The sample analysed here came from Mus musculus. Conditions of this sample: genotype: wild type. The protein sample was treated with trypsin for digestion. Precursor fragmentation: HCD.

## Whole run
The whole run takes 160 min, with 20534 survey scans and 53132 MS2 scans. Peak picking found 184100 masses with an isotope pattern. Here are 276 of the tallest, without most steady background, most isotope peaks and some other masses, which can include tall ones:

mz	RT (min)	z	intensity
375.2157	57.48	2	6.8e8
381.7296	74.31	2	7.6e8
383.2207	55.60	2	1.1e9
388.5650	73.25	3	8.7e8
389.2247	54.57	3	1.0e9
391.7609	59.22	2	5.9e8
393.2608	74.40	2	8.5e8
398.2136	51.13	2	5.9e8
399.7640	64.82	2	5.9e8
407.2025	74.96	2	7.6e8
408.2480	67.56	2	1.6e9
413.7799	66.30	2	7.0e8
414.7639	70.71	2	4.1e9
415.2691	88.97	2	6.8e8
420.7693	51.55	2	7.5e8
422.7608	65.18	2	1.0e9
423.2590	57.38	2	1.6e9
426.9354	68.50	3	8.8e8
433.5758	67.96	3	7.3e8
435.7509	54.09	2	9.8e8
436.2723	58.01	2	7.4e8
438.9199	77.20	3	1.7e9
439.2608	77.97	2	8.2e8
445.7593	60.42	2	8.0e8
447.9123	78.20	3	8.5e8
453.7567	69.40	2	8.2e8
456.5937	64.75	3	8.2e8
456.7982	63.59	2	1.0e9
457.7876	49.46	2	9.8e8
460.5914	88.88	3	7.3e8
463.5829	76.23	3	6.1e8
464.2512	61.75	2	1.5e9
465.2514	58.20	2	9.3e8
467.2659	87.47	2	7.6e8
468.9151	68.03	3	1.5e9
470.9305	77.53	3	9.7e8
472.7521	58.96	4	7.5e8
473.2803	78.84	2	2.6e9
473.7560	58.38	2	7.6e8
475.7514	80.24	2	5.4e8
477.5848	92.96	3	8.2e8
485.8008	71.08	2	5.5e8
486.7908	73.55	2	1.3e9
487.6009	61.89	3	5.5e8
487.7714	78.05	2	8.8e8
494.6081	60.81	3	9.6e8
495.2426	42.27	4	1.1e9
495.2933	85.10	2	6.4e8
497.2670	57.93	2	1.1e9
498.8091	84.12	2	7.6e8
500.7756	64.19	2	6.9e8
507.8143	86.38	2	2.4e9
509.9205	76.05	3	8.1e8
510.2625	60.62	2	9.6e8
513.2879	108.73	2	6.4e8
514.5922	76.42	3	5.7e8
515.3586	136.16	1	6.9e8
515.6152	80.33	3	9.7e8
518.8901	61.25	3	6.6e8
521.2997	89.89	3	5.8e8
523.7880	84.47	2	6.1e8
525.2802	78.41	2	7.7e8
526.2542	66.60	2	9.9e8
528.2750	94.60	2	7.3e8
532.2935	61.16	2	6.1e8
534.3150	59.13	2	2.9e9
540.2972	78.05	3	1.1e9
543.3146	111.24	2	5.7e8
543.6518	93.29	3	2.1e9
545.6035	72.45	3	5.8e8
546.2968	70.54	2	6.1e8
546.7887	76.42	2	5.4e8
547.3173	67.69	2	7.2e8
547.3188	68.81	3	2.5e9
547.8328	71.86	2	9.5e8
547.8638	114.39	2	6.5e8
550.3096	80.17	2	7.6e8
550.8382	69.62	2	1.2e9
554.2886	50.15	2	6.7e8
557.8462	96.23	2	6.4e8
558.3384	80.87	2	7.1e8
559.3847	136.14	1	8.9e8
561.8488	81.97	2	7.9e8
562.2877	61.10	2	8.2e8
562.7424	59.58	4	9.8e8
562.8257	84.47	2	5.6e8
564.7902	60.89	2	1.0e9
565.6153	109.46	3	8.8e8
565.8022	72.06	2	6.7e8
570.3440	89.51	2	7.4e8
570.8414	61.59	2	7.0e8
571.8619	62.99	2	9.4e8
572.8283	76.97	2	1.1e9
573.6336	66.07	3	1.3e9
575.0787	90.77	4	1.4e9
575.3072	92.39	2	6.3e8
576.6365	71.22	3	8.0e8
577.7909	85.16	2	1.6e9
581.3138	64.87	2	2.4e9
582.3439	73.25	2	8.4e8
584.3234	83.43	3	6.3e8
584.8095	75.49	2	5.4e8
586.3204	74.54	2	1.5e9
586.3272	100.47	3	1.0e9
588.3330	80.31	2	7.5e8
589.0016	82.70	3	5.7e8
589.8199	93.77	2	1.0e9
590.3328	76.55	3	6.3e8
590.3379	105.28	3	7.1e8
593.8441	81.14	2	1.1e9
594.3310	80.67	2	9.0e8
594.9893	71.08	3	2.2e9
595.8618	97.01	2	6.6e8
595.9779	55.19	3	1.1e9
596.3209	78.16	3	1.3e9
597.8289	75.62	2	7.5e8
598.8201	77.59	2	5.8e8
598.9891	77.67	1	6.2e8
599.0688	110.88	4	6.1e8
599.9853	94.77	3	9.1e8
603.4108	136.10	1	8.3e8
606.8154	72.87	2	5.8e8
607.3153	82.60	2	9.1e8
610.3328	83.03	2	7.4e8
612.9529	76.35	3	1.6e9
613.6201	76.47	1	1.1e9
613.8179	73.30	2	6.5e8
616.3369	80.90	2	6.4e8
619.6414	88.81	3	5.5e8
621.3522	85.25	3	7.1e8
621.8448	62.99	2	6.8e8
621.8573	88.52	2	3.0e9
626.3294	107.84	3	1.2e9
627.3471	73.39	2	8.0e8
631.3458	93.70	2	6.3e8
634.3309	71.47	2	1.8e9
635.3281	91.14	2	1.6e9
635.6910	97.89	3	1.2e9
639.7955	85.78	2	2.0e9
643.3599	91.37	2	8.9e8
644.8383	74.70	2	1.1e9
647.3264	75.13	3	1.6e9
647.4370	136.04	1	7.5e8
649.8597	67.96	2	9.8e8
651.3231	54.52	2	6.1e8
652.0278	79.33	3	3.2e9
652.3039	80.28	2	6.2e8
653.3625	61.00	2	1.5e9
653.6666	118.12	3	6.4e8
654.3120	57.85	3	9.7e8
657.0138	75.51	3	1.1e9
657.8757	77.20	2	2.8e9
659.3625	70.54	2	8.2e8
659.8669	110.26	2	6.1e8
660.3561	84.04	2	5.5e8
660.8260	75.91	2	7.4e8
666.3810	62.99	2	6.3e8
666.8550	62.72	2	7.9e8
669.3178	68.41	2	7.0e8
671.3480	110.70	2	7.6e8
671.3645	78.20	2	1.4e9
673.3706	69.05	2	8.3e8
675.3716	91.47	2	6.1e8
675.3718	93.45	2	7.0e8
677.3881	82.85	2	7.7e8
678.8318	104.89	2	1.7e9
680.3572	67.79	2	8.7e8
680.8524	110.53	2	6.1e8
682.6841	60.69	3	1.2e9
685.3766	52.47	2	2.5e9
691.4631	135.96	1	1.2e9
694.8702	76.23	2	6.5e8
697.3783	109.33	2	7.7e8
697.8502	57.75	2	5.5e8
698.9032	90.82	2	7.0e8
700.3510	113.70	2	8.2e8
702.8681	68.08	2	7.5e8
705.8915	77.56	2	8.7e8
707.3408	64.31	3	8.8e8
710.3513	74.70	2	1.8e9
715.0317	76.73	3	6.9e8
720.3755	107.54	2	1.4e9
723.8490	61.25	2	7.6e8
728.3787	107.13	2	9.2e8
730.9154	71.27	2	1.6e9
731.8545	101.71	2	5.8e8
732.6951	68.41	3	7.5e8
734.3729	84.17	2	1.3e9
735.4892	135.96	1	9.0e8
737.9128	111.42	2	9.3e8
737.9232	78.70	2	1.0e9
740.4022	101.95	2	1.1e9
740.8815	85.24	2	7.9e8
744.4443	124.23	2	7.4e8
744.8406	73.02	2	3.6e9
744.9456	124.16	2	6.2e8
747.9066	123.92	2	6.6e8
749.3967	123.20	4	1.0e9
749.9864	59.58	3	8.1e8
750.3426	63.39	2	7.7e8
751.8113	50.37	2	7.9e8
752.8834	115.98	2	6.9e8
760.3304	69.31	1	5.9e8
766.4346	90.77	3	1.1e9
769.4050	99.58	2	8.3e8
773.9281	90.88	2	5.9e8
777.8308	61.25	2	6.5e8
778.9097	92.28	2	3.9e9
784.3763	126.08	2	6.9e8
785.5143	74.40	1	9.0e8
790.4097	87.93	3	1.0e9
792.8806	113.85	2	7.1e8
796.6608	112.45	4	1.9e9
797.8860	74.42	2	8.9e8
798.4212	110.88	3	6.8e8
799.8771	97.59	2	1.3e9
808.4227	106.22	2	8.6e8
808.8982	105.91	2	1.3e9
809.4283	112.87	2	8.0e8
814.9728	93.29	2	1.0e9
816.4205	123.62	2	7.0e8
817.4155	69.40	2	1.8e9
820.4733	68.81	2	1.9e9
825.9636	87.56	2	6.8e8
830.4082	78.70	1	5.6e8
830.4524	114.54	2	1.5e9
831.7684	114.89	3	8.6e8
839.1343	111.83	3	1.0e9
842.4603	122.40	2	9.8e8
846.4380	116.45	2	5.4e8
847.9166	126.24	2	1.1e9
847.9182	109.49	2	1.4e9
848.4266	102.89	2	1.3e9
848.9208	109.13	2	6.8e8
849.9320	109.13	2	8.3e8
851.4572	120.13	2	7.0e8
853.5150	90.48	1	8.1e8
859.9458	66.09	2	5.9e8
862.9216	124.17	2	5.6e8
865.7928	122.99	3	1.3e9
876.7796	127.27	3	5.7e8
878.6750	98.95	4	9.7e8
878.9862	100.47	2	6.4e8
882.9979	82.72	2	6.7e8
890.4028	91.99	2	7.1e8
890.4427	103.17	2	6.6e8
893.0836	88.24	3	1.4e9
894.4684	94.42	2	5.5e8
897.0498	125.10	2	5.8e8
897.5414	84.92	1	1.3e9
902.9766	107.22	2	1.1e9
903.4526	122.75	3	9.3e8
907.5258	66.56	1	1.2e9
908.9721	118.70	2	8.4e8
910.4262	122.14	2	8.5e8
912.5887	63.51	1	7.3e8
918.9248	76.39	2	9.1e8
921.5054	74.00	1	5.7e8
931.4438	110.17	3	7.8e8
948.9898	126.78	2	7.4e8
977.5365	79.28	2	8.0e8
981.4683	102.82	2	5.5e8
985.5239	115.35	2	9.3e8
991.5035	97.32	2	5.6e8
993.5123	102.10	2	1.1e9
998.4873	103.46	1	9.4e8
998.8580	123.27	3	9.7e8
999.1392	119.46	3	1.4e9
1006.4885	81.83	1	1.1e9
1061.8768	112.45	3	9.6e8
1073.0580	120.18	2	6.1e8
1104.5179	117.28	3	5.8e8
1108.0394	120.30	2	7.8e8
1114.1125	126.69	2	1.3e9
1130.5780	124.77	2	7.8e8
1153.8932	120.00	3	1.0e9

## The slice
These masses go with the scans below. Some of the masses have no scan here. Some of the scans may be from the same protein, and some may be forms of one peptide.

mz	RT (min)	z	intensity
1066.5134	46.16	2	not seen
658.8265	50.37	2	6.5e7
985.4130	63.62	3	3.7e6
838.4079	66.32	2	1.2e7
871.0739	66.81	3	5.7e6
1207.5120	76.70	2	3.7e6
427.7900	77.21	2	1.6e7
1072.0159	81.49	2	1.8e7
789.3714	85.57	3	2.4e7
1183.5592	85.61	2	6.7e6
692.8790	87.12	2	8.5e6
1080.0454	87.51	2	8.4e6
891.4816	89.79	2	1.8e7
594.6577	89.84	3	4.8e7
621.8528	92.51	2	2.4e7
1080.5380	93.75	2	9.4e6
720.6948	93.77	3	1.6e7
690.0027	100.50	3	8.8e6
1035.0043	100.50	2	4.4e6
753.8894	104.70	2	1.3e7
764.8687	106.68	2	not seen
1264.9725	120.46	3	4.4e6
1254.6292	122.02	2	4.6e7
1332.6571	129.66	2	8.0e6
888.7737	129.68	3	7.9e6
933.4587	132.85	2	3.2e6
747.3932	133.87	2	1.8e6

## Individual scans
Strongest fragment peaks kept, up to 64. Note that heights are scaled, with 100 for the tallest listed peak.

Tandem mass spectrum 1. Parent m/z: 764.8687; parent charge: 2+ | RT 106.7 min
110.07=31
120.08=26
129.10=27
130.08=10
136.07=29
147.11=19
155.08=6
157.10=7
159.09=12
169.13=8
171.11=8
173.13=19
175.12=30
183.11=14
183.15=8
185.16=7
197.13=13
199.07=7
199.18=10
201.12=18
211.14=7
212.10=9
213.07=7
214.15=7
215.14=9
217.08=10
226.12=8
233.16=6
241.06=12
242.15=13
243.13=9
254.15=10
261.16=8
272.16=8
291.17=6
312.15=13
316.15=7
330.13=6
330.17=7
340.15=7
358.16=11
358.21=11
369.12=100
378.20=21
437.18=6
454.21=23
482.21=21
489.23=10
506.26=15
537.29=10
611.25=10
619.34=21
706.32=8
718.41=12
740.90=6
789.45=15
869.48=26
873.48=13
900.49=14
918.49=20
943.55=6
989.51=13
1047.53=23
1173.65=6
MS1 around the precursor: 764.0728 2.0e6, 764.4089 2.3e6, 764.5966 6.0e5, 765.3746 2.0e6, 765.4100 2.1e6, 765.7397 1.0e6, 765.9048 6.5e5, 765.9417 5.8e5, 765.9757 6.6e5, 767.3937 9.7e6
Likeliest peptide: C[+39.9949]PQIEEAVIQSGSK
P(correct): 75%
Close rivals: something else, probability 25%
Fragment assignments: 130.08 y1-NH3; 147.11 y1; 213.07 a2; 241.06 b2; 291.17 y3; 330.13 int EEA; 369.12 b3; 378.20 y4; 454.21 a4; 482.21 b4; 489.23 y5-NH3; 506.26 y5; 611.25 b5; 619.34 y6; 718.41 y7; 789.45 y8; 918.49 y9; 1047.53 y10

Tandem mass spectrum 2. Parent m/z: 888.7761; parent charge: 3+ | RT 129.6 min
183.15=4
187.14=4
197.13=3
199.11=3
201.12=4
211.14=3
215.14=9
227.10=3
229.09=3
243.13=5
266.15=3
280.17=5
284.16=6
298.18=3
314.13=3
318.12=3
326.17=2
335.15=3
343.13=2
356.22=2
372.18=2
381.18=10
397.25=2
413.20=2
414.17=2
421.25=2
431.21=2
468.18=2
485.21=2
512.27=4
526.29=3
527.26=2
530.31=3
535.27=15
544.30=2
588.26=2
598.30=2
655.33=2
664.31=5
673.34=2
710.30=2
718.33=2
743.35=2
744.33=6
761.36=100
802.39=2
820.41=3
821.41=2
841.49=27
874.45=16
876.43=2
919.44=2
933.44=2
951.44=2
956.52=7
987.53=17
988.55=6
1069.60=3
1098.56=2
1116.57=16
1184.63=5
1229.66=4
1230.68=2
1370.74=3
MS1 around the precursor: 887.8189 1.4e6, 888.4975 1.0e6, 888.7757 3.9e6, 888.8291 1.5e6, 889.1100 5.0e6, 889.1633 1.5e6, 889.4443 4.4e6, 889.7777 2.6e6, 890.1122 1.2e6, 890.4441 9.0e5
Likeliest peptide: LTSLEEFMAANNNLELIPESLC[+57.0215]R
P(correct): 99%
Close rivals: none in contention
Fragment assignments: 183.15 int IP-CO; 187.14 a2; 197.13 b2-H2O; 199.11 int PE-CO; 201.12 int SL; 211.14 int IP; 215.14 b2; 227.10 int PE; 229.09 int NN; 243.13 int LE; 284.16 b3-H2O; 314.13 int PES; 318.12 y2-NH3; 335.15 y2; 343.13 int NNN; 372.18 y6-H2O++; 381.18 y6++; 397.25 b4-H2O; 414.17 int ANNN; 431.21 int TSLE; 526.29 b5-H2O; 535.27 y4; 544.30 b5; 655.33 b6-H2O; 664.31 y5; 673.34 b6; 743.35 y6-H2O; 744.33 y6-NH3; 761.36 y6; 802.39 b7-H2O; 820.41 b7; 874.45 y7; 933.44 b8-H2O; 951.44 b8; 987.53 y8; 1098.56 y9-H2O; 1116.57 y9; 1229.66 y10

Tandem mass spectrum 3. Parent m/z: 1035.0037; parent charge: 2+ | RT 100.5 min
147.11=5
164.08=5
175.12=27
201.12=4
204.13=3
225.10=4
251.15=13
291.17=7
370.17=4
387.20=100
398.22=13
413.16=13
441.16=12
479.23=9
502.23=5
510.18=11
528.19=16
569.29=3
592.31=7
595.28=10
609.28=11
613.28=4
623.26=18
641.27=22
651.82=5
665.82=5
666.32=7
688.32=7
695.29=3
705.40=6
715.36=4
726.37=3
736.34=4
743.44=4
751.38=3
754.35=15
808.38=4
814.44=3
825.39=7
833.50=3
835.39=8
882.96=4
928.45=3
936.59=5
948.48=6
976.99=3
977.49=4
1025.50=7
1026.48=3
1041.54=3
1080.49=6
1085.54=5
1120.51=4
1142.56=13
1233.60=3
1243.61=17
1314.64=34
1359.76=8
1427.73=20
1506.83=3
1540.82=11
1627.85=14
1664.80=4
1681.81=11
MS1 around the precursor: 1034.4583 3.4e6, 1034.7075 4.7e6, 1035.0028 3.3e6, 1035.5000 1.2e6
Likeliest peptide: N[+0.9840]GMHSLIATGHLFSVDPDR selected as M+1
P(correct): 90%
Close rivals: none in contention
Fragment assignments: 175.12 y1; 201.12 int SL; 225.10 int HS; 251.15 int HL; 370.17 y3-NH3; 387.20 y3; 398.22 int HLF; 413.16 a4; 441.16 b4; 502.23 y4; 510.18 b5-H2O; 528.19 b5; 613.28 a6; 623.26 b6-H2O; 641.27 b6; 688.32 y6; 726.37 a7; 736.34 b7-H2O; 754.35 b7; 825.39 b8; 835.39 y7; 882.96 y16++; 948.48 y8; 976.99 y18++; 977.49 y18++ isotope; 1025.50 precursor-H2O++; 1085.54 y9; 1142.56 y10; 1233.60 b12; 1243.61 y11; 1314.64 y12; 1427.73 y13; 1540.82 y14; 1627.85 y15; 1681.81 b16

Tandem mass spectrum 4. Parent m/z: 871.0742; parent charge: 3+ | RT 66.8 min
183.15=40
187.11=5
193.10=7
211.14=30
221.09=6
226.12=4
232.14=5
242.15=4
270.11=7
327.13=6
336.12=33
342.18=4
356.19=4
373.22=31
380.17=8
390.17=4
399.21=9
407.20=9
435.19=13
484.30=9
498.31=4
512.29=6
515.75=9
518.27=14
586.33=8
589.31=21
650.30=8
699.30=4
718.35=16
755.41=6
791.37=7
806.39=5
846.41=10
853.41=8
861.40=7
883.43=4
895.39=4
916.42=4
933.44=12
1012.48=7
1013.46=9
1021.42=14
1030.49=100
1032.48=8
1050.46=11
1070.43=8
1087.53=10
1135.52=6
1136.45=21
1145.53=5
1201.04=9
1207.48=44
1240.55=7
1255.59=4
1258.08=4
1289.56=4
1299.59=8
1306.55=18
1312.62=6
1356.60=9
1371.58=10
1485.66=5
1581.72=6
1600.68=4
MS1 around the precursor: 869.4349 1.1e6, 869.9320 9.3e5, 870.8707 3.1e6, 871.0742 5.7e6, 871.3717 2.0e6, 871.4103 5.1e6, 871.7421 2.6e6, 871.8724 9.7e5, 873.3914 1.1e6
Likeliest peptide: PLMGLGQADKDEGPGDPSQEAGTQGR
P(correct): 99%
Close rivals: none in contention
Fragment assignments: 183.15 a2; 211.14 b2; 232.14 y2; 270.11 int PGD; 327.13 int GPGD; 342.18 b3; 356.19 int GLGQ; 399.21 b4; 484.30 a5; 512.29 b5; 515.75 y10++; 518.27 y5; 589.31 y6; 650.30 y13++; 718.35 y7; 791.37 b16++; 846.41 y8; 883.43 b9; 916.42 y9-NH3; 933.44 y9; 1012.48 y10-H2O; 1013.46 y10-NH3; 1030.49 y10; 1050.46 y21++; 1135.52 y23++; 1145.53 y11; 1201.04 y24++; 1255.59 b12; 1299.59 y13; 1312.62 b13; 1356.60 y14; 1485.66 y15; 1581.72 b16; 1600.68 y16

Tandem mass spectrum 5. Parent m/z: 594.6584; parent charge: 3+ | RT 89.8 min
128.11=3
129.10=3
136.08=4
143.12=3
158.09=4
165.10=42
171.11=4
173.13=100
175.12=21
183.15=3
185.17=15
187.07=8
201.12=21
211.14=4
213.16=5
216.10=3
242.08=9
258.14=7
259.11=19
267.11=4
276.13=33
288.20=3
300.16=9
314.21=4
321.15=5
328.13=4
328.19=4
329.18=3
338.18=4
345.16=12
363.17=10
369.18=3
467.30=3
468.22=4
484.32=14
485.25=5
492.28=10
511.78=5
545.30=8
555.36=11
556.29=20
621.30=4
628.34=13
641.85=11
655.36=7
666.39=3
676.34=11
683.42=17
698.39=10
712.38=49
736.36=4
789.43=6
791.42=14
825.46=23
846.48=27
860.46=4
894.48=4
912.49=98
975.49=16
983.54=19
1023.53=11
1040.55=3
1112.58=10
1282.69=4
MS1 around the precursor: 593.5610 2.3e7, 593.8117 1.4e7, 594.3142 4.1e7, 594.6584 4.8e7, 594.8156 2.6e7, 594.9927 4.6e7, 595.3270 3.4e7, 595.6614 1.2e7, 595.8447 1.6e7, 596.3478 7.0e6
Likeliest peptide: SLGELGLEHYQAPLVR
P(correct): 99%
Close rivals: none in contention
Fragment assignments: 136.08 imm. Y; 158.09 y1-NH3; 173.13 a2; 175.12 y1; 201.12 b2; 258.14 b3; 300.16 int LGE; 363.17 int YQA; 369.18 b4-H2O; 467.30 y4-NH3; 484.32 y4; 492.28 y8++; 555.36 y5; 641.85 y11++; 666.39 y6-NH3; 683.42 y6; 698.39 y12++; 791.42 y14++; 846.48 y7; 983.54 y8; 1112.58 y9; 1282.69 y11

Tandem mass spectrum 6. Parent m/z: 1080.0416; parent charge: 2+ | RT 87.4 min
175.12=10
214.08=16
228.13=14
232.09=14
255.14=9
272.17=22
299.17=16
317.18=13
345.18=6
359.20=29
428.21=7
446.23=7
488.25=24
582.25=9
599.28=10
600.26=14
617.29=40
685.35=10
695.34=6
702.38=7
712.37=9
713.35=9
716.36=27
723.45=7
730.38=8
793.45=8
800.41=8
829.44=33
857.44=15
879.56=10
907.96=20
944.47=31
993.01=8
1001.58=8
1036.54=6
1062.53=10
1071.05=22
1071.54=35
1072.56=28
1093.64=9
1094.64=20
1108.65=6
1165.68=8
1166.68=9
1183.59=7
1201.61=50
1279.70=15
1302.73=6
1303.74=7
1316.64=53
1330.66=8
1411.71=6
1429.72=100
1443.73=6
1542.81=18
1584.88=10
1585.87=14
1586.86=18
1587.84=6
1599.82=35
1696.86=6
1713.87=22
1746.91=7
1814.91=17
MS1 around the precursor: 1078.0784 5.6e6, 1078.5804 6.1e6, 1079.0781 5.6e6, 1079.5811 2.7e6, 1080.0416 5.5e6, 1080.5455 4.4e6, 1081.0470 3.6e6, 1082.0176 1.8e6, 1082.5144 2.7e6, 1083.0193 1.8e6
Likeliest peptide: SSGLTNGILDEKDIVEESPR
P(correct): 99%
Close rivals: none in contention
Fragment assignments: 175.12 y1; 214.08 b3-H2O; 232.09 b3; 255.14 y2-NH3; 272.17 y2; 317.18 a4; 345.18 b4; 359.20 y3; 428.21 b5-H2O; 446.23 b5; 488.25 y4; 599.28 b7-H2O; 600.26 b7-NH3; 617.29 b7; 702.38 a8; 712.37 b8-H2O; 713.35 b8-NH3; 716.36 y6; 730.38 b8; 800.41 y14++; 829.44 y7; 857.44 y15++; 907.96 y16++; 944.47 y8; 993.01 y18++; 1036.54 y19++; 1071.05 precursor-H2O++; 1071.54 precursor-NH3++; 1072.56 y9; 1183.59 y10-H2O; 1201.61 y10; 1316.64 y11; 1330.66 b13; 1411.71 y12-H2O; 1429.72 y12; 1443.73 b14; 1542.81 b15; 1599.82 y14; 1713.87 y15; 1814.91 y16

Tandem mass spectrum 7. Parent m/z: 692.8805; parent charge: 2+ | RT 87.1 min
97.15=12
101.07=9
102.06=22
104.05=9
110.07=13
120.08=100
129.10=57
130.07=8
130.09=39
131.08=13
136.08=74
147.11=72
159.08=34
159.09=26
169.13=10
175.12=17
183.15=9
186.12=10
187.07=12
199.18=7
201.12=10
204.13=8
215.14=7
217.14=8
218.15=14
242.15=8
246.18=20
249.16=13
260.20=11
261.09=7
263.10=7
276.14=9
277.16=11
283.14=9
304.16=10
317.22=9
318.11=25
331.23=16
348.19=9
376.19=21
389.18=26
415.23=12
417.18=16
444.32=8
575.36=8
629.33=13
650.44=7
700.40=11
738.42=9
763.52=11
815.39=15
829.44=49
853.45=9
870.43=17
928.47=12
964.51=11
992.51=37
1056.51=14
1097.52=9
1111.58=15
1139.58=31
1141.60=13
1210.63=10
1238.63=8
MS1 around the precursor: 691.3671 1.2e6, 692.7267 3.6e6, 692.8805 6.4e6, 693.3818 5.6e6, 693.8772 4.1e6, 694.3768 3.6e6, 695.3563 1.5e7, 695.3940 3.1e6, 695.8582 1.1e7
Likeliest peptide: SRTELLEYFVK
P(correct): 99%
Close rivals: none in contention
Fragment assignments: 102.06 imm. E; 120.08 imm. F; 129.10 y1-H2O; 130.09 y1-NH3; 136.08 imm. Y; 147.11 y1; 246.18 y2; 415.23 b7++; 700.40 b6; 829.44 b7; 964.51 a8; 992.51 b8; 1111.58 a9; 1139.58 b9; 1141.60 y9; 1238.63 b10

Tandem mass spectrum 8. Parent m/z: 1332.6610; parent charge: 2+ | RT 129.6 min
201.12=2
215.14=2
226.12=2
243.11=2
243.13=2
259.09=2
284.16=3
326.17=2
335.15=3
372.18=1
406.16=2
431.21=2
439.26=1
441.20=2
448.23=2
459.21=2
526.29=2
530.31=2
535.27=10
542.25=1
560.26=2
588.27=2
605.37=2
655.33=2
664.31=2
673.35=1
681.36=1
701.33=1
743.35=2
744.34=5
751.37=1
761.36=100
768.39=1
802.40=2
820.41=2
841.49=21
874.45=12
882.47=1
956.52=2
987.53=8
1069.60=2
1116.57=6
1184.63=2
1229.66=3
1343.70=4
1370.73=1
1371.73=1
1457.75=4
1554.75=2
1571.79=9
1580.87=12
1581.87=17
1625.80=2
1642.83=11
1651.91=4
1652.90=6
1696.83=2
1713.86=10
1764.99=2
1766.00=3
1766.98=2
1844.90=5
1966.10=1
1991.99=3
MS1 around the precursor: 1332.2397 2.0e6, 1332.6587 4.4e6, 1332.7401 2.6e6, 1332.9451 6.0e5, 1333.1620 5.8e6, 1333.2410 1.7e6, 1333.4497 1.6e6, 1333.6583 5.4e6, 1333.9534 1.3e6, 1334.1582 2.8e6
Same neutral mass as scan 2, in a different charge state and at about the same time. The peaks in common include scan 2's y2, y4, y5, y6, y7, y8, y9 and y10.
Likeliest peptide: LTSLEEFMAANNNLELIPESLC[+57.0215]R
P(correct): 99%
Close rivals: none in contention
Fragment assignments: 201.12 int SL; 215.14 b2; 243.13 int LE; 259.09 int EE; 284.16 b3-H2O; 335.15 y2; 372.18 int LEE; 406.16 int EEF; 431.21 int TSLE; 448.23 y3; 459.21 int SLEE; 526.29 b5-H2O; 535.27 y4; 655.33 b6-H2O; 664.31 y5; 673.35 b6; 743.35 y6-H2O; 744.34 y6-NH3; 761.36 y6; 802.40 b7-H2O; 820.41 b7; 874.45 y7; 987.53 y8; 1116.57 y9; 1229.66 y10; 1343.70 y11; 1457.75 y12; 1554.75 y13-NH3; 1571.79 y13; 1625.80 y14-NH3; 1642.83 y14; 1696.83 y15-NH3; 1713.86 y15; 1844.90 y16; 1991.99 y17

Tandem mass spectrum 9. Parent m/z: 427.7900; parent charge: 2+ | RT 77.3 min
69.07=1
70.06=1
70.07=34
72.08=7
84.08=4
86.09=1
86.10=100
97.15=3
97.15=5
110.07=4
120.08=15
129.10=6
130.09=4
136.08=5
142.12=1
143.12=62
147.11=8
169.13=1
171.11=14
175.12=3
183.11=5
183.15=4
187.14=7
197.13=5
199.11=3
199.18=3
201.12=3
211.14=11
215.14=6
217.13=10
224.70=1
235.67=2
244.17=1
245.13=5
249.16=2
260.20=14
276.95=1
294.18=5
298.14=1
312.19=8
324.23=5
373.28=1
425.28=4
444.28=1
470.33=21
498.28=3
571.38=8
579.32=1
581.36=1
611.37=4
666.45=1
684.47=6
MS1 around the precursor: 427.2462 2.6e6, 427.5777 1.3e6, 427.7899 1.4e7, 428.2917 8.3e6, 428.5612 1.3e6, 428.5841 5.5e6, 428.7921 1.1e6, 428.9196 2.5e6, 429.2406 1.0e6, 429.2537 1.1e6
Likeliest peptide: GLITPIIK
P(correct): 99%
Close rivals: none in contention
Fragment assignments: 70.07 imm. P; 84.08 imm. K-NH3; 86.10 imm. L/I; 129.10 y1-H2O; 130.09 y1-NH3; 143.12 a2; 147.11 y1; 171.11 b2; 183.15 int PI-CO; 187.14 int IT-CO; 197.13 int IT-H2O; 199.11 int TP; 211.14 int PI; 215.14 int IT; 235.67 y4++; 260.20 y2; 294.18 int ITP-H2O; 312.19 int ITP; 324.23 int PII; 373.28 y3; 425.28 int LITP; 470.33 y4; 571.38 y5; 684.47 y6

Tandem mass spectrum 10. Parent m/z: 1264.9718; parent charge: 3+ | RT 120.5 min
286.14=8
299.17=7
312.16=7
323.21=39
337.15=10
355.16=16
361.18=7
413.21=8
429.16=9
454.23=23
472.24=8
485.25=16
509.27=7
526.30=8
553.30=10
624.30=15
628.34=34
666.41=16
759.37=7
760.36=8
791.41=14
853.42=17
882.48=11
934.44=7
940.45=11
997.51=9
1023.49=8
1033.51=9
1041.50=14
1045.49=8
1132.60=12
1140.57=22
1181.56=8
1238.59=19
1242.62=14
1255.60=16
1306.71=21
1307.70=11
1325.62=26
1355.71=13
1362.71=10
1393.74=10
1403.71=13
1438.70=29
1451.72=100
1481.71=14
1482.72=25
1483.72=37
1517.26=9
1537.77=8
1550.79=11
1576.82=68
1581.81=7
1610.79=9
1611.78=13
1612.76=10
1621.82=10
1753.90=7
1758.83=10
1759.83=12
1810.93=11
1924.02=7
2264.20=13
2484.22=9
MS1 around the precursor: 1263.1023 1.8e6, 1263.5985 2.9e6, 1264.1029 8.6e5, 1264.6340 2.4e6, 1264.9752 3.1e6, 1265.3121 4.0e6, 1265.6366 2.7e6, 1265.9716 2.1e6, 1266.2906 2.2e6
Likeliest peptide: GIQNIDPESDPYVTPGSVLGGTTTSPIVDTDHQLLR
P(correct): 90%
Close rivals: none in contention
Fragment assignments: 299.17 b3; 413.21 b4; 509.27 b5-NH3; 526.30 b5; 624.30 b6-NH3; 666.41 y5; 882.48 y7; 997.51 y8; 1132.60 y22++; 1306.71 y11; 1362.71 y26++; 1393.74 y12; 1753.90 y16; 1810.93 y17; 1924.02 y18; 2264.20 y22

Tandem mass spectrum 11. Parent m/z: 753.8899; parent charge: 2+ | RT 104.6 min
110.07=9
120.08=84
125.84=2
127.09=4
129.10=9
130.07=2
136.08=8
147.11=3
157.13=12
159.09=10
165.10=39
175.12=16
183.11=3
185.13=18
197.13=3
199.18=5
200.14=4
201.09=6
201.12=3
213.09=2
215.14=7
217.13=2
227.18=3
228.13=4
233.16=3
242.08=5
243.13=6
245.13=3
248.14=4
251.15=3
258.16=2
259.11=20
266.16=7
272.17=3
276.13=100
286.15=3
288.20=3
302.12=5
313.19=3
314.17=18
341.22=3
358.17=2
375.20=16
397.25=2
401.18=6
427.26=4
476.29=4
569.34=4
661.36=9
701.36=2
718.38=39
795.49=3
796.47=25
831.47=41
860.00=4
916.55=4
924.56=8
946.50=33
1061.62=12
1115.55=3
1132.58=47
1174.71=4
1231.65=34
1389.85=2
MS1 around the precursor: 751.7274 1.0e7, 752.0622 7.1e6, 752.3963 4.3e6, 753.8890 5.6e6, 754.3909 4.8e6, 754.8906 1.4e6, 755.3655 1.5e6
Likeliest peptide: unknown

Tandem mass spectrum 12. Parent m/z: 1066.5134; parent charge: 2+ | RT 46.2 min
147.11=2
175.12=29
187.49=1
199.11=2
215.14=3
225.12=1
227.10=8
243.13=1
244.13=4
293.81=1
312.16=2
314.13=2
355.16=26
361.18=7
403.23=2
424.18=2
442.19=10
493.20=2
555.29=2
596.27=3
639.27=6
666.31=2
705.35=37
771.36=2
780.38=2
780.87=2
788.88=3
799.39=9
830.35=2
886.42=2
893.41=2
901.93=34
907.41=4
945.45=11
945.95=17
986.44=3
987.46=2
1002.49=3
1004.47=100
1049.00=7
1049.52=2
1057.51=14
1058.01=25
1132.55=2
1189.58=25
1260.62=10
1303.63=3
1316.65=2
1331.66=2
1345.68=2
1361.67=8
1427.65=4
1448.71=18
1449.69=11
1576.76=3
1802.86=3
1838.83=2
Likeliest peptide: ELSPEQSTAGKPSDGSSALDR
P(correct): 99%
Close rivals: none in contention
Fragment assignments: 175.12 y1; 199.11 int PE-CO; 215.14 a2; 225.12 b2-H2O; 227.10 int PE; 243.13 b2; 312.16 b3-H2O; 314.13 int SPE; 355.16 int PEQ; 403.23 y3; 442.19 int SPEQ; 666.31 b6-H2O; 705.35 y7; 771.36 b7; 788.88 y16++; 893.41 y18-NH3++; 901.93 y18++; 907.41 y9; 945.45 y19++; 945.95 y19++ isotope; 1004.47 y10; 1057.51 precursor-H2O++; 1058.01 precursor-NH3++; 1132.55 y11; 1189.58 y12; 1260.62 y13; 1361.67 y14; 1427.65 b14; 1448.71 y15; 1576.76 y16; 1802.86 y18

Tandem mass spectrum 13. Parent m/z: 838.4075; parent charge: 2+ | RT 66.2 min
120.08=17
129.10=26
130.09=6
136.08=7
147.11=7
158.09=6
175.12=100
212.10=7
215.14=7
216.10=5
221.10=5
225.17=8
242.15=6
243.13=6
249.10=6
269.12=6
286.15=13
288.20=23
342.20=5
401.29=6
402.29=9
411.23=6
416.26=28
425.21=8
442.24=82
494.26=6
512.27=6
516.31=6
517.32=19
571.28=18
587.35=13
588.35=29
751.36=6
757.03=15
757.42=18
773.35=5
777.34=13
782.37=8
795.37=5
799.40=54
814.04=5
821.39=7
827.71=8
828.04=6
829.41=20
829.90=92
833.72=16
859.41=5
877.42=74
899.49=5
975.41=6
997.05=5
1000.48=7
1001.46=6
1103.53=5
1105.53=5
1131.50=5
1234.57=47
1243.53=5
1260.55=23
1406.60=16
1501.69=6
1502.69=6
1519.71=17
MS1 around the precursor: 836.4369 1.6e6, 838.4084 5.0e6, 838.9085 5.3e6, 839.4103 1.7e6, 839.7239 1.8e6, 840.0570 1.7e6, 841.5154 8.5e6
Likeliest peptide: RIGDELDSNMELQR
P(correct): 99%
Close rivals: none in contention
Fragment assignments: 158.09 y1-NH3; 175.12 y1; 215.14 int EL-CO; 242.15 int LQ; 243.13 int EL; 286.15 y2-NH3; 416.26 y3; 425.21 b4-NH3; 442.24 b4; 571.28 b5; 751.36 b13++; 773.35 y6-NH3; 782.37 b7-NH3; 799.40 b7; 829.41 precursor-H2O++; 829.90 precursor-NH3++; 859.41 y7-H2O; 877.42 y7; 975.41 y8-NH3; 1000.48 b9; 1105.53 y9; 1131.50 b10; 1234.57 y10; 1243.53 b11-NH3; 1260.55 b11; 1406.60 y12; 1501.69 b13; 1502.69 y13-NH3; 1519.71 y13

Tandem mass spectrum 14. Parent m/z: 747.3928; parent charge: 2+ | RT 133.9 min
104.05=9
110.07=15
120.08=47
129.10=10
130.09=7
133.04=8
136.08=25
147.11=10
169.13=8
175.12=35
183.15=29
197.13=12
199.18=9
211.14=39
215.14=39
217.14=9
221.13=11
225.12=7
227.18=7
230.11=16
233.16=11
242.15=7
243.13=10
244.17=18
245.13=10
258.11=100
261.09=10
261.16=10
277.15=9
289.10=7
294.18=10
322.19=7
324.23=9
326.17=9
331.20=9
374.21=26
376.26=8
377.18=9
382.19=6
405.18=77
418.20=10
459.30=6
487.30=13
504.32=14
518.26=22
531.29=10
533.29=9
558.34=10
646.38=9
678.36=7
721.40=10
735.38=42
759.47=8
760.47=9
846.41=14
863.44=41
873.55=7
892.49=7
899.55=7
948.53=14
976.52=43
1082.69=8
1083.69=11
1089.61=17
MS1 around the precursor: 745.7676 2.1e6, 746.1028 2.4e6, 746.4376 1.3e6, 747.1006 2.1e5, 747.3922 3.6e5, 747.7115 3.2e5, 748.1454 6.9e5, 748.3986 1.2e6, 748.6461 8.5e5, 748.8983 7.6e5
Likeliest peptide: [+27.9949]-TGAFLLQGFIQDR
P(correct): 90%
Close rivals: none in contention
Fragment assignments: 120.08 imm. F; 175.12 y1; 199.18 int LL-CO; 227.18 int LL; 230.11 a3; 233.16 int FL-CO; 242.15 int LQ; 258.11 b3; 261.16 int FL; 377.18 a4; 405.18 b4; 418.20 y3; 518.26 b5; 531.29 y4; 678.36 y5; 735.38 y6; 846.41 y7-NH3; 863.44 y7; 976.52 y8; 1089.61 y9

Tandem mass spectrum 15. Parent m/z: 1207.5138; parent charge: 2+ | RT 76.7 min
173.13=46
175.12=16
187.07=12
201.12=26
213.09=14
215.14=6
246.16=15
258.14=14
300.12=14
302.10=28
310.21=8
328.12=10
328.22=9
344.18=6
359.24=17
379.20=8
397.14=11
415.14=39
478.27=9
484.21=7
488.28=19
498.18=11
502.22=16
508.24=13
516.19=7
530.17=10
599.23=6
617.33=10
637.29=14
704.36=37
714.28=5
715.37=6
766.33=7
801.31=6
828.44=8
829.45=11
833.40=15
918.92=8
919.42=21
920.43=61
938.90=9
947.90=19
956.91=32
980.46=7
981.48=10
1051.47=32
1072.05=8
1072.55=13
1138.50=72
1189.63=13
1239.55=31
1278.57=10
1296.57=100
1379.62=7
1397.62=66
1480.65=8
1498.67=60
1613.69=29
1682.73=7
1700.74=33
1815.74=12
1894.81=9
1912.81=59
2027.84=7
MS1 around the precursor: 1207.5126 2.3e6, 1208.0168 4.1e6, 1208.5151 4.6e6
Likeliest peptide: SLGEDPDSDTTGTSMSESEELAR
P(correct): 99%
Close rivals: none in contention
Fragment assignments: 173.13 a2; 175.12 y1; 187.07 int GE; 201.12 b2; 213.09 int DP; 246.16 y2; 258.14 b3; 300.12 int PDS; 302.10 int GED; 328.12 int DPD; 359.24 y3; 415.14 int DPDS; 484.21 b5-H2O; 488.28 y4; 502.22 b5; 516.19 int PDSDT; 617.33 y5; 704.36 y6; 833.40 y7; 920.43 y8; 947.90 y18-H2O++; 956.91 y18++; 1051.47 y9; 1138.50 y10; 1239.55 y11; 1278.57 y12-H2O; 1296.57 y12; 1379.62 y13-H2O; 1397.62 y13; 1480.65 y14-H2O; 1498.67 y14; 1613.69 y15; 1682.73 y16-H2O; 1700.74 y16; 1894.81 y18-H2O; 1912.81 y18; 2027.84 y19

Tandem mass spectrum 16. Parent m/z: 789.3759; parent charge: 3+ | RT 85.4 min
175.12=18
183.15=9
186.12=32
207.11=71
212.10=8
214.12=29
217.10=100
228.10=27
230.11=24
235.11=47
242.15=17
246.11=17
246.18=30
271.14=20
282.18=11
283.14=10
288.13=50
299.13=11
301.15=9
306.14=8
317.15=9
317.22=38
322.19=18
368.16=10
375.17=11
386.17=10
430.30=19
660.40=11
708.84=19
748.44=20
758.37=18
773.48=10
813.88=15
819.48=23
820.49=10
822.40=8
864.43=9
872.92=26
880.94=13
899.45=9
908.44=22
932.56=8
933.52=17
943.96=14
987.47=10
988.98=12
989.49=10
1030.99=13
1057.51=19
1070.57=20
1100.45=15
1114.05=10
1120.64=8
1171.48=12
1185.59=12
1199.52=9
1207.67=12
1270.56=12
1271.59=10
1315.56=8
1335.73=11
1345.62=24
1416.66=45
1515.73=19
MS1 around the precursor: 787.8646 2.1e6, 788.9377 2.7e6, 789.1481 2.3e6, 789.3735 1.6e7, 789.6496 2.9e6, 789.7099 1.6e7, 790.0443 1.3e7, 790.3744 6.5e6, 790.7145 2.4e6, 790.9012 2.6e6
Likeliest peptide: FSASSAATQVAC[+57.0215]DHC[+57.0215]LTEIAVK
P(correct): 99%
Close rivals: none in contention
Fragment assignments: 207.11 a2; 212.10 int TQ-H2O; 217.10 b2-H2O; 228.10 int SAS-H2O; 230.11 int TQ; 235.11 b2; 246.11 int SAS; 246.18 y2; 283.14 int ATQ-H2O; 288.13 b3-H2O; 301.15 int ATQ; 306.14 b3; 317.15 int ASSA; 317.22 y3; 322.19 y6-NH3++; 375.17 b4-H2O; 430.30 y4; 660.40 y6; 708.84 y12++; 758.37 y13++; 773.48 y7; 813.88 y14-NH3++; 822.40 y14++; 872.92 y15++; 908.44 y16++; 933.52 y8; 943.96 y17++; 987.47 y18++; 1030.99 y19++; 1057.51 y20-H2O++; 1070.57 y9; 1185.59 y10; 1345.62 y11; 1416.66 y12; 1515.73 y13

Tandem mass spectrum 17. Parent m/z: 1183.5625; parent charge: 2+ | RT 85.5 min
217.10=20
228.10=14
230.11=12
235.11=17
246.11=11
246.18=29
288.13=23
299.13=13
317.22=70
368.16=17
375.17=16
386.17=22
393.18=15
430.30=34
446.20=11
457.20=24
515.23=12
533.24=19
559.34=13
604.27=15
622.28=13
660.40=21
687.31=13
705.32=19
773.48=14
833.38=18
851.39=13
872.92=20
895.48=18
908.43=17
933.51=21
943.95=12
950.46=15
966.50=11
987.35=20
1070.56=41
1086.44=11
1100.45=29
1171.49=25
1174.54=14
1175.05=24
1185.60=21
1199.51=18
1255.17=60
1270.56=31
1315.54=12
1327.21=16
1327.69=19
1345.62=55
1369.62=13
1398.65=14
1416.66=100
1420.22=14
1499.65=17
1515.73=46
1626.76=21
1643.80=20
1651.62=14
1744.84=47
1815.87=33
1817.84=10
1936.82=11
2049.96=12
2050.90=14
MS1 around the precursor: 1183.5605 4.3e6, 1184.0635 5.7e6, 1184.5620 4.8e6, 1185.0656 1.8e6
Same neutral mass as scan 16, at another charge and at about the same time. Shared peaks include scan 16's y9, y10, y11, y12, y13, y15++, y16++ and y17++.
Likeliest peptide: FSASSAATQVAC[+57.0215]DHC[+57.0215]LTEIAVK
P(correct): 99%
Close rivals: none in contention
Fragment assignments: 217.10 b2-H2O; 228.10 int SAS-H2O; 230.11 int TQ; 235.11 b2; 246.11 int SAS; 246.18 y2; 288.13 b3-H2O; 317.22 y3; 375.17 b4-H2O; 393.18 b4; 430.30 y4; 533.24 b6-H2O; 559.34 y5; 604.27 b7-H2O; 622.28 b7; 660.40 y6; 705.32 b8-H2O; 773.48 y7; 833.38 b9-H2O; 851.39 b9; 872.92 y15++; 908.43 y16++; 933.51 y8; 943.95 y17++; 950.46 b10; 1070.56 y9; 1174.54 precursor-H2O++; 1175.05 precursor-NH3++; 1185.60 y10; 1345.62 y11; 1398.65 y12-H2O; 1416.66 y12; 1515.73 y13; 1626.76 y14-NH3; 1643.80 y14; 1744.84 y15; 1815.87 y16; 1936.82 b18

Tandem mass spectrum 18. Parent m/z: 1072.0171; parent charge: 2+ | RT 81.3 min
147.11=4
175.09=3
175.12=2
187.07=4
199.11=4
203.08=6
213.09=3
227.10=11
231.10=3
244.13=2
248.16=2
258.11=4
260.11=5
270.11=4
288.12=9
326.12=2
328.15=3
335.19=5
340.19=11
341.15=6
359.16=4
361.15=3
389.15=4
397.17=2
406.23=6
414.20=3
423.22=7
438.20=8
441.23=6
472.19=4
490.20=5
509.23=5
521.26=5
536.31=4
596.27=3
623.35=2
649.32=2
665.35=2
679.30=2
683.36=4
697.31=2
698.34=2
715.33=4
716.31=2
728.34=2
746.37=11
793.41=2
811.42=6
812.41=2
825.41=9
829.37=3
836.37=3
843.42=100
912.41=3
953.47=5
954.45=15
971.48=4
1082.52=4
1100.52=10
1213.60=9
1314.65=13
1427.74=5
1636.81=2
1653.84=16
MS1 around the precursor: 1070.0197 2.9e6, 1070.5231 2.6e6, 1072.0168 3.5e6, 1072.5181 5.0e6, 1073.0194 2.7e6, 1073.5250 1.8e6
Likeliest peptide: MAGETPELTLEQPPQDASTK
P(correct): 99%
Close rivals: none in contention
Fragment assignments: 147.11 y1; 175.09 a2; 187.07 int GE; 199.11 int TP; 203.08 b2; 213.09 int ET-H2O; 227.10 int PE; 231.10 int ET; 248.16 y2; 258.11 int EQ; 260.11 b3; 270.11 int GET-H2O; 288.12 int GET; 328.15 int ETP; 335.19 y3; 340.19 int PEL; 341.15 int PQD; 359.16 int AGET; 361.15 a4; 389.15 b4; 406.23 y4; 438.20 int PPQD; 441.23 int TPEL; 472.19 b5-H2O; 490.20 b5; 509.23 int PPQDA; 521.26 y5; 596.27 int PPQDAS; 683.36 int PELTLE; 746.37 y7; 825.41 y8-H2O; 829.37 b8; 843.42 y8; 912.41 b9-H2O; 953.47 y9-H2O; 954.45 y9-NH3; 971.48 y9; 1082.52 y10-H2O; 1100.52 y10; 1213.60 y11; 1314.65 y12; 1427.74 y13; 1636.81 y15-NH3; 1653.84 y15

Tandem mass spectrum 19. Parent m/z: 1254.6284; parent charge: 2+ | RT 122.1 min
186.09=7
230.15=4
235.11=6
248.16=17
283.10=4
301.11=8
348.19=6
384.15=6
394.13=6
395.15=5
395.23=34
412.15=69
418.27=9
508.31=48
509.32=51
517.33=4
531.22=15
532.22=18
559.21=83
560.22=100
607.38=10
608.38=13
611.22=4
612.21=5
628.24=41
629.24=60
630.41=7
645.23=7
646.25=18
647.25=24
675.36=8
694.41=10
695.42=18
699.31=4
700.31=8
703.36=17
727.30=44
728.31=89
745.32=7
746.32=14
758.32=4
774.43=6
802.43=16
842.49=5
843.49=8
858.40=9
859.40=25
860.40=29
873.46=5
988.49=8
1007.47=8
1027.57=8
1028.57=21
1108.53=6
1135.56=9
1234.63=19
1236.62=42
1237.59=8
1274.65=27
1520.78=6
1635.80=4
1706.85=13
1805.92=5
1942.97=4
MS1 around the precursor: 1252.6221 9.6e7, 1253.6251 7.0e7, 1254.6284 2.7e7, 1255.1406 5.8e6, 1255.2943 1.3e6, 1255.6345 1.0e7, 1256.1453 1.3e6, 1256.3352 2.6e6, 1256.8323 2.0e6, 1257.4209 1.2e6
Likeliest peptide: AYLFAHVADFVPSEESDLVGTLK
P(correct): 85%
Close rivals: something else, probability 15%
Fragment assignments: 235.11 b2; 348.19 b3; 418.27 y4; 517.33 y5; 675.36 a6; 703.36 b6; 774.43 a7; 802.43 b7; 873.46 b8; 988.49 b9; 1135.56 b10; 1234.63 b11; 1274.65 y12; 1520.78 y14; 1635.80 y15; 1706.85 y16; 1805.92 y17; 1942.97 y18

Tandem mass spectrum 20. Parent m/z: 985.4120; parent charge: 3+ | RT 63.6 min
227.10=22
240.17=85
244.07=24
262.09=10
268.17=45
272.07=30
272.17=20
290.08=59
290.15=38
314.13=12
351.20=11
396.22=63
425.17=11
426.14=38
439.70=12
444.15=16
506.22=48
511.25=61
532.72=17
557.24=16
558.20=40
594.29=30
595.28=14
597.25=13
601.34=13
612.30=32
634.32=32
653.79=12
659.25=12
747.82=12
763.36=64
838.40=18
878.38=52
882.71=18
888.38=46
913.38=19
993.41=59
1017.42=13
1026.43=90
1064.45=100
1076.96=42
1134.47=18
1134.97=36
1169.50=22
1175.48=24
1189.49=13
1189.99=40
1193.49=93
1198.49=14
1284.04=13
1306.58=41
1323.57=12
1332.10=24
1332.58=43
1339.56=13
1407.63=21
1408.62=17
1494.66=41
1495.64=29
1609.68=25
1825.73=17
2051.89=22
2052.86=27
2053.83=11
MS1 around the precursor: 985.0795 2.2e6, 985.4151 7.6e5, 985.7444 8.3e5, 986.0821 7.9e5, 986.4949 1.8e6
Likeliest peptide: EC[+57.0215]PGIQDTPESEDSTLEADDEKSEDR selected as M+2
P(correct): 95%
Close rivals: none in contention
Fragment assignments: 227.10 int PE; 262.09 a2; 268.17 int PGI; 272.07 b2-H2O; 290.08 b2; 290.15 y2; 314.13 int DTP; 396.22 int PGIQ; 426.14 b4-H2O; 439.70 y7++; 444.15 b4; 506.22 y4; 511.25 int PGIQD; 532.72 y9++; 557.24 b5; 558.20 int PESED; 597.25 y10++; 612.30 int PGIQDT; 634.32 y5; 653.79 y11++; 747.82 y13++; 763.36 y6; 878.38 y7; 888.38 y24+++; 913.38 y16++; 993.41 y8; 1017.42 y18-H2O++; 1026.43 y18++; 1064.45 y9; 1076.96 y19++; 1134.47 y20++; 1134.97 y20++ isotope; 1175.48 y10-H2O; 1189.49 y21-H2O++; 1189.99 y21-NH3++; 1193.49 y10; 1198.49 y21++; 1306.58 y11; 1323.57 y24-NH3++; 1407.63 y12; 1494.66 y13; 1609.68 y14

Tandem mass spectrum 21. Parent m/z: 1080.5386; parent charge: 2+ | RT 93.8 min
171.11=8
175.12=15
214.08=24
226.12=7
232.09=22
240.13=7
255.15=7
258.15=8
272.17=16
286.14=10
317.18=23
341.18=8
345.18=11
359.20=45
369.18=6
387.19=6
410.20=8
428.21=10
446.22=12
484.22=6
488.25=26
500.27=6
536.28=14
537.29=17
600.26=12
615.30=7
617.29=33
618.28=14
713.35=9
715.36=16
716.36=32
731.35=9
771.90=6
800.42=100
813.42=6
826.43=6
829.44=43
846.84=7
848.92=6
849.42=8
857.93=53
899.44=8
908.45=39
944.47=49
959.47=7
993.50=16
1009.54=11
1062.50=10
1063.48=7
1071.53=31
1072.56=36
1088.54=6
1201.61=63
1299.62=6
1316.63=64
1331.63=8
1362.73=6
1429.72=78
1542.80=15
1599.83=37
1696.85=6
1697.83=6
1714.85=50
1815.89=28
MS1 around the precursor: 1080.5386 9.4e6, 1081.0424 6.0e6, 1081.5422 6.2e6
Against scan 6, this peptide measures about 0.99 Da heavier. Shared peaks include that scan's y7, y8, y9, y10, y11, y12, y14 and y14++. Shifted by that mass, divided by the ion's charge: scan 6's b13 to 1331.63, y15 to 1714.85, y15++ to 857.93, y16 to 1815.89, y16++ to 908.45.
Likeliest peptide: SSGLTN[+0.9840]GILDEKDIVEESPR
P(correct): 99%
Close rivals: none in contention
Fragment assignments: 171.11 int GL; 175.12 y1; 214.08 b3-H2O; 232.09 b3; 240.13 int EK-H2O; 255.15 y2-NH3; 258.15 int EK; 272.17 y2; 286.14 int N[+0.9840]GI; 317.18 a4; 345.18 b4; 359.20 y3; 387.19 int GLTN[+0.9840]; 428.21 b5-H2O; 446.22 b5; 488.25 y4; 600.26 b7-H2O; 617.29 y5; 713.35 b8-H2O; 715.36 y12++; 716.36 y6; 731.35 b8; 771.90 y13++; 800.42 y14++; 826.43 b9-H2O; 829.44 y7; 848.92 y15-H2O++; 849.42 y15-NH3++; 857.93 y15++; 899.44 y16-H2O++; 908.45 y16++; 944.47 y8; 959.47 b10; 993.50 y18++; 1071.53 precursor-H2O++; 1072.56 y9; 1201.61 y10; 1316.63 y11; 1331.63 b13; 1429.72 y12; 1542.80 y13; 1599.83 y14; 1696.85 y15-H2O; 1697.83 y15-NH3; 1714.85 y15; 1815.89 y16

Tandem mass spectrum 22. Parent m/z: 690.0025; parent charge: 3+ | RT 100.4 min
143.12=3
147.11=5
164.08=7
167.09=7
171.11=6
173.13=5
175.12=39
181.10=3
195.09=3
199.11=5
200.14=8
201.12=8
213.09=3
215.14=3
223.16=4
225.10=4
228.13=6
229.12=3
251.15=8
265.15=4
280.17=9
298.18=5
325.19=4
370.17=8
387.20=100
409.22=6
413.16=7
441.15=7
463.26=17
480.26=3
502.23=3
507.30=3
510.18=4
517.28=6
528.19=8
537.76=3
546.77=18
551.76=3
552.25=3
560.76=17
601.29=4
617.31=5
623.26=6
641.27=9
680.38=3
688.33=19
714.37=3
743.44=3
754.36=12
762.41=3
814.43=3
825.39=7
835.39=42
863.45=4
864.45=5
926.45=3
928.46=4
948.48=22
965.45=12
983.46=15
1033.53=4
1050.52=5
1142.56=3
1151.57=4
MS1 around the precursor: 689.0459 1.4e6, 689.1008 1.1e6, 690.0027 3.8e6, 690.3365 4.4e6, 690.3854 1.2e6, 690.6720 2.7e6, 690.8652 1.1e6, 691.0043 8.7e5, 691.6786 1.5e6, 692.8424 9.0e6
Likeliest peptide: N[+0.9840]GMHSLIATGHLFSVDPDR
P(correct): 98%
Close rivals: none in contention
Fragment assignments: 167.09 int GH-CO; 173.13 int SL-CO; 175.12 y1; 195.09 int GH; 201.12 int SL; 213.09 int DP; 223.16 int HL-CO; 225.10 int HS; 251.15 int HL; 370.17 y3-NH3; 387.20 y3; 409.22 int TGHL; 413.16 a4; 441.15 b4; 502.23 y4; 510.18 b5-H2O; 528.19 b5; 551.76 b11-H2O++; 552.25 b11-NH3++; 560.76 b11++; 601.29 y5; 617.31 b12++; 623.26 b6-H2O; 641.27 b6; 688.33 y6; 714.37 y13++; 754.36 b7; 814.43 y15++; 825.39 b8; 835.39 y7; 926.45 b9; 948.48 y8; 965.45 b10-H2O; 983.46 b10; 1142.56 y10

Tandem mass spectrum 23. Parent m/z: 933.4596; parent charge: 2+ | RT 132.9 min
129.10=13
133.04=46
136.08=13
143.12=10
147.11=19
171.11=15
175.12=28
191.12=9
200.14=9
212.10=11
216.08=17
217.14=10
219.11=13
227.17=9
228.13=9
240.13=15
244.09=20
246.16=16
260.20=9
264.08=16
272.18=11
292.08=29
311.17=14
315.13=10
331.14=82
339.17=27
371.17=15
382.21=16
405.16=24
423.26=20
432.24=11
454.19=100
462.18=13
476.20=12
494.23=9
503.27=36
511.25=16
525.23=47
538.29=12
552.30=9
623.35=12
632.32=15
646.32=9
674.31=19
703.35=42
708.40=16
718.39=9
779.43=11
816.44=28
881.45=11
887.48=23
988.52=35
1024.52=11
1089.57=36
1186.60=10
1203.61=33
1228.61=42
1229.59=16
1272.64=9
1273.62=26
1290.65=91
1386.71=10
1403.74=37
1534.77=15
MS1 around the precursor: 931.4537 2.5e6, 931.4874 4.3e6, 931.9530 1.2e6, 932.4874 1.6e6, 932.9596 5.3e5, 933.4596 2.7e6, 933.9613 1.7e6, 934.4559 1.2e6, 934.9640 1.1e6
Likeliest peptide: [-17.0265]-QVQDAIGFNMAGLDYLK
P(correct): 99%
Close rivals: none in contention
Fragment assignments: 129.10 y1-H2O; 136.08 imm. Y; 147.11 y1; 260.20 y2; 311.17 a3; 315.13 int QDA; 339.17 b3; 423.26 y3; 454.19 b4; 525.23 b5; 538.29 y4; 708.40 y6; 779.43 y7; 1024.52 y9; 1228.61 y11
Probably co-isolated: AVC[+57.0215]MLSNTTAIAEAWAR (2+, m/z 932.96): 171.11 b2; 175.12 y1; 246.16 y2; 331.14 b3; 432.24 y3; 462.18 b4; 503.27 y4; 632.32 y5; 703.35 y6; 816.44 y7; 887.48 y8; 988.52 y9; 1089.57 y10; 1203.61 y11; 1290.65 y12; 1403.74 y13; 1534.77 y14

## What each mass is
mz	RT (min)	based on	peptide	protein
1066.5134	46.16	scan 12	ELSPEQSTAGKPSDGSSALDR	Gnl3
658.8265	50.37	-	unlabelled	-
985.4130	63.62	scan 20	EC[+57.0215]PGIQDTPESEDSTLEADDEKSEDR selected as M+2	Wdr3
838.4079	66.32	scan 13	RIGDELDSNMELQR	Bax
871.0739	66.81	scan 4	PLMGLGQADKDEGPGDPSQEAGTQGR	Ogfr
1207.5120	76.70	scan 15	SLGEDPDSDTTGTSMSESEELAR	Ogfr
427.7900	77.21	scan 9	GLITPIIK	Pdhx
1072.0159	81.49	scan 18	MAGETPELTLEQPPQDASTK	Bax
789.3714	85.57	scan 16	FSASSAATQVAC[+57.0215]DHC[+57.0215]LTEIAVK	Trim25
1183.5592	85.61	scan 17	FSASSAATQVAC[+57.0215]DHC[+57.0215]LTEIAVK	Trim25
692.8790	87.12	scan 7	SRTELLEYFVK	Trim25
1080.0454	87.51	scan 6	SSGLTNGILDEKDIVEESPR	Gnl3
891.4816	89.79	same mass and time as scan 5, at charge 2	SLGELGLEHYQAPLVR	Ogfr
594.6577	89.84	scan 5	SLGELGLEHYQAPLVR	Ogfr
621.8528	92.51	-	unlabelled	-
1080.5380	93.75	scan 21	SSGLTN[+0.9840]GILDEKDIVEESPR	Gnl3
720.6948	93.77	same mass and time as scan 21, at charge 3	SSGLTN[+0.9840]GILDEKDIVEESPR	Gnl3
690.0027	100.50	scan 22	N[+0.9840]GMHSLIATGHLFSVDPDR	Tsr1
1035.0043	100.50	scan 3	N[+0.9840]GMHSLIATGHLFSVDPDR selected as M+1	Tsr1
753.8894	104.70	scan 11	unlabelled	-
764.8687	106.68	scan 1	C[+39.9949]PQIEEAVIQSGSK (uncertain)	Gnl3, if the peptide is right
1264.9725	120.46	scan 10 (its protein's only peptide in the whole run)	GIQNIDPESDPYVTPGSVLGGTTTSPIVDTDHQLLR	Tnrc6b (rests on one peptide)
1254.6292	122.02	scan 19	AYLFAHVADFVPSEESDLVGTLK	Tsr1
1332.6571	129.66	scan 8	LTSLEEFMAANNNLELIPESLC[+57.0215]R	Flii
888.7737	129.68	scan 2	LTSLEEFMAANNNLELIPESLC[+57.0215]R	Flii
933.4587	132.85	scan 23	[-17.0265]-QVQDAIGFNMAGLDYLK	Wdr3
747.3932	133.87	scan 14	[+27.9949]-TGAFLLQGFIQDR	Bax

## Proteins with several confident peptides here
- Scans 3, 19 and 22: 2 peptides of Pre-rRNA-processing protein TSR1 homolog (Tsr1, Q5SWD9). These scans cover residues 251-273 and 672-690 of its 803 residues.
- Scans 4, 5 and 15: 3 peptides of Opioid growth factor receptor (Ogfr, Q99PG2). These scans cover residues 209-224, 293-318 and 601-623 of its 633 residues.
- Scans 6, 12 and 21: 2 peptides of Guanine nucleotide-binding protein-like 3 (Gnl3, Q8CI11). These scans cover residues 451-470 and 503-523 of its 538 residues. Scan 1 may belong here too.
- Scans 7, 16 and 17: 2 peptides of E3 ubiquitin/ISG15 ligase TRIM25 (Trim25, Q61510). These scans cover residues 95-116 and 453-463 of its 634 residues.
- Scans 13, 14 and 18: 3 peptides of Apoptosis regulator BAX (Bax, Q07813). These scans cover residues 22-34, 38-57 and 65-78 of its 192 residues.
- Scans 20 and 23: 2 peptides of WD repeat-containing protein 3 (Wdr3, Q8BHB4). These scans cover residues 239-264 and 889-905 of its 942 residues.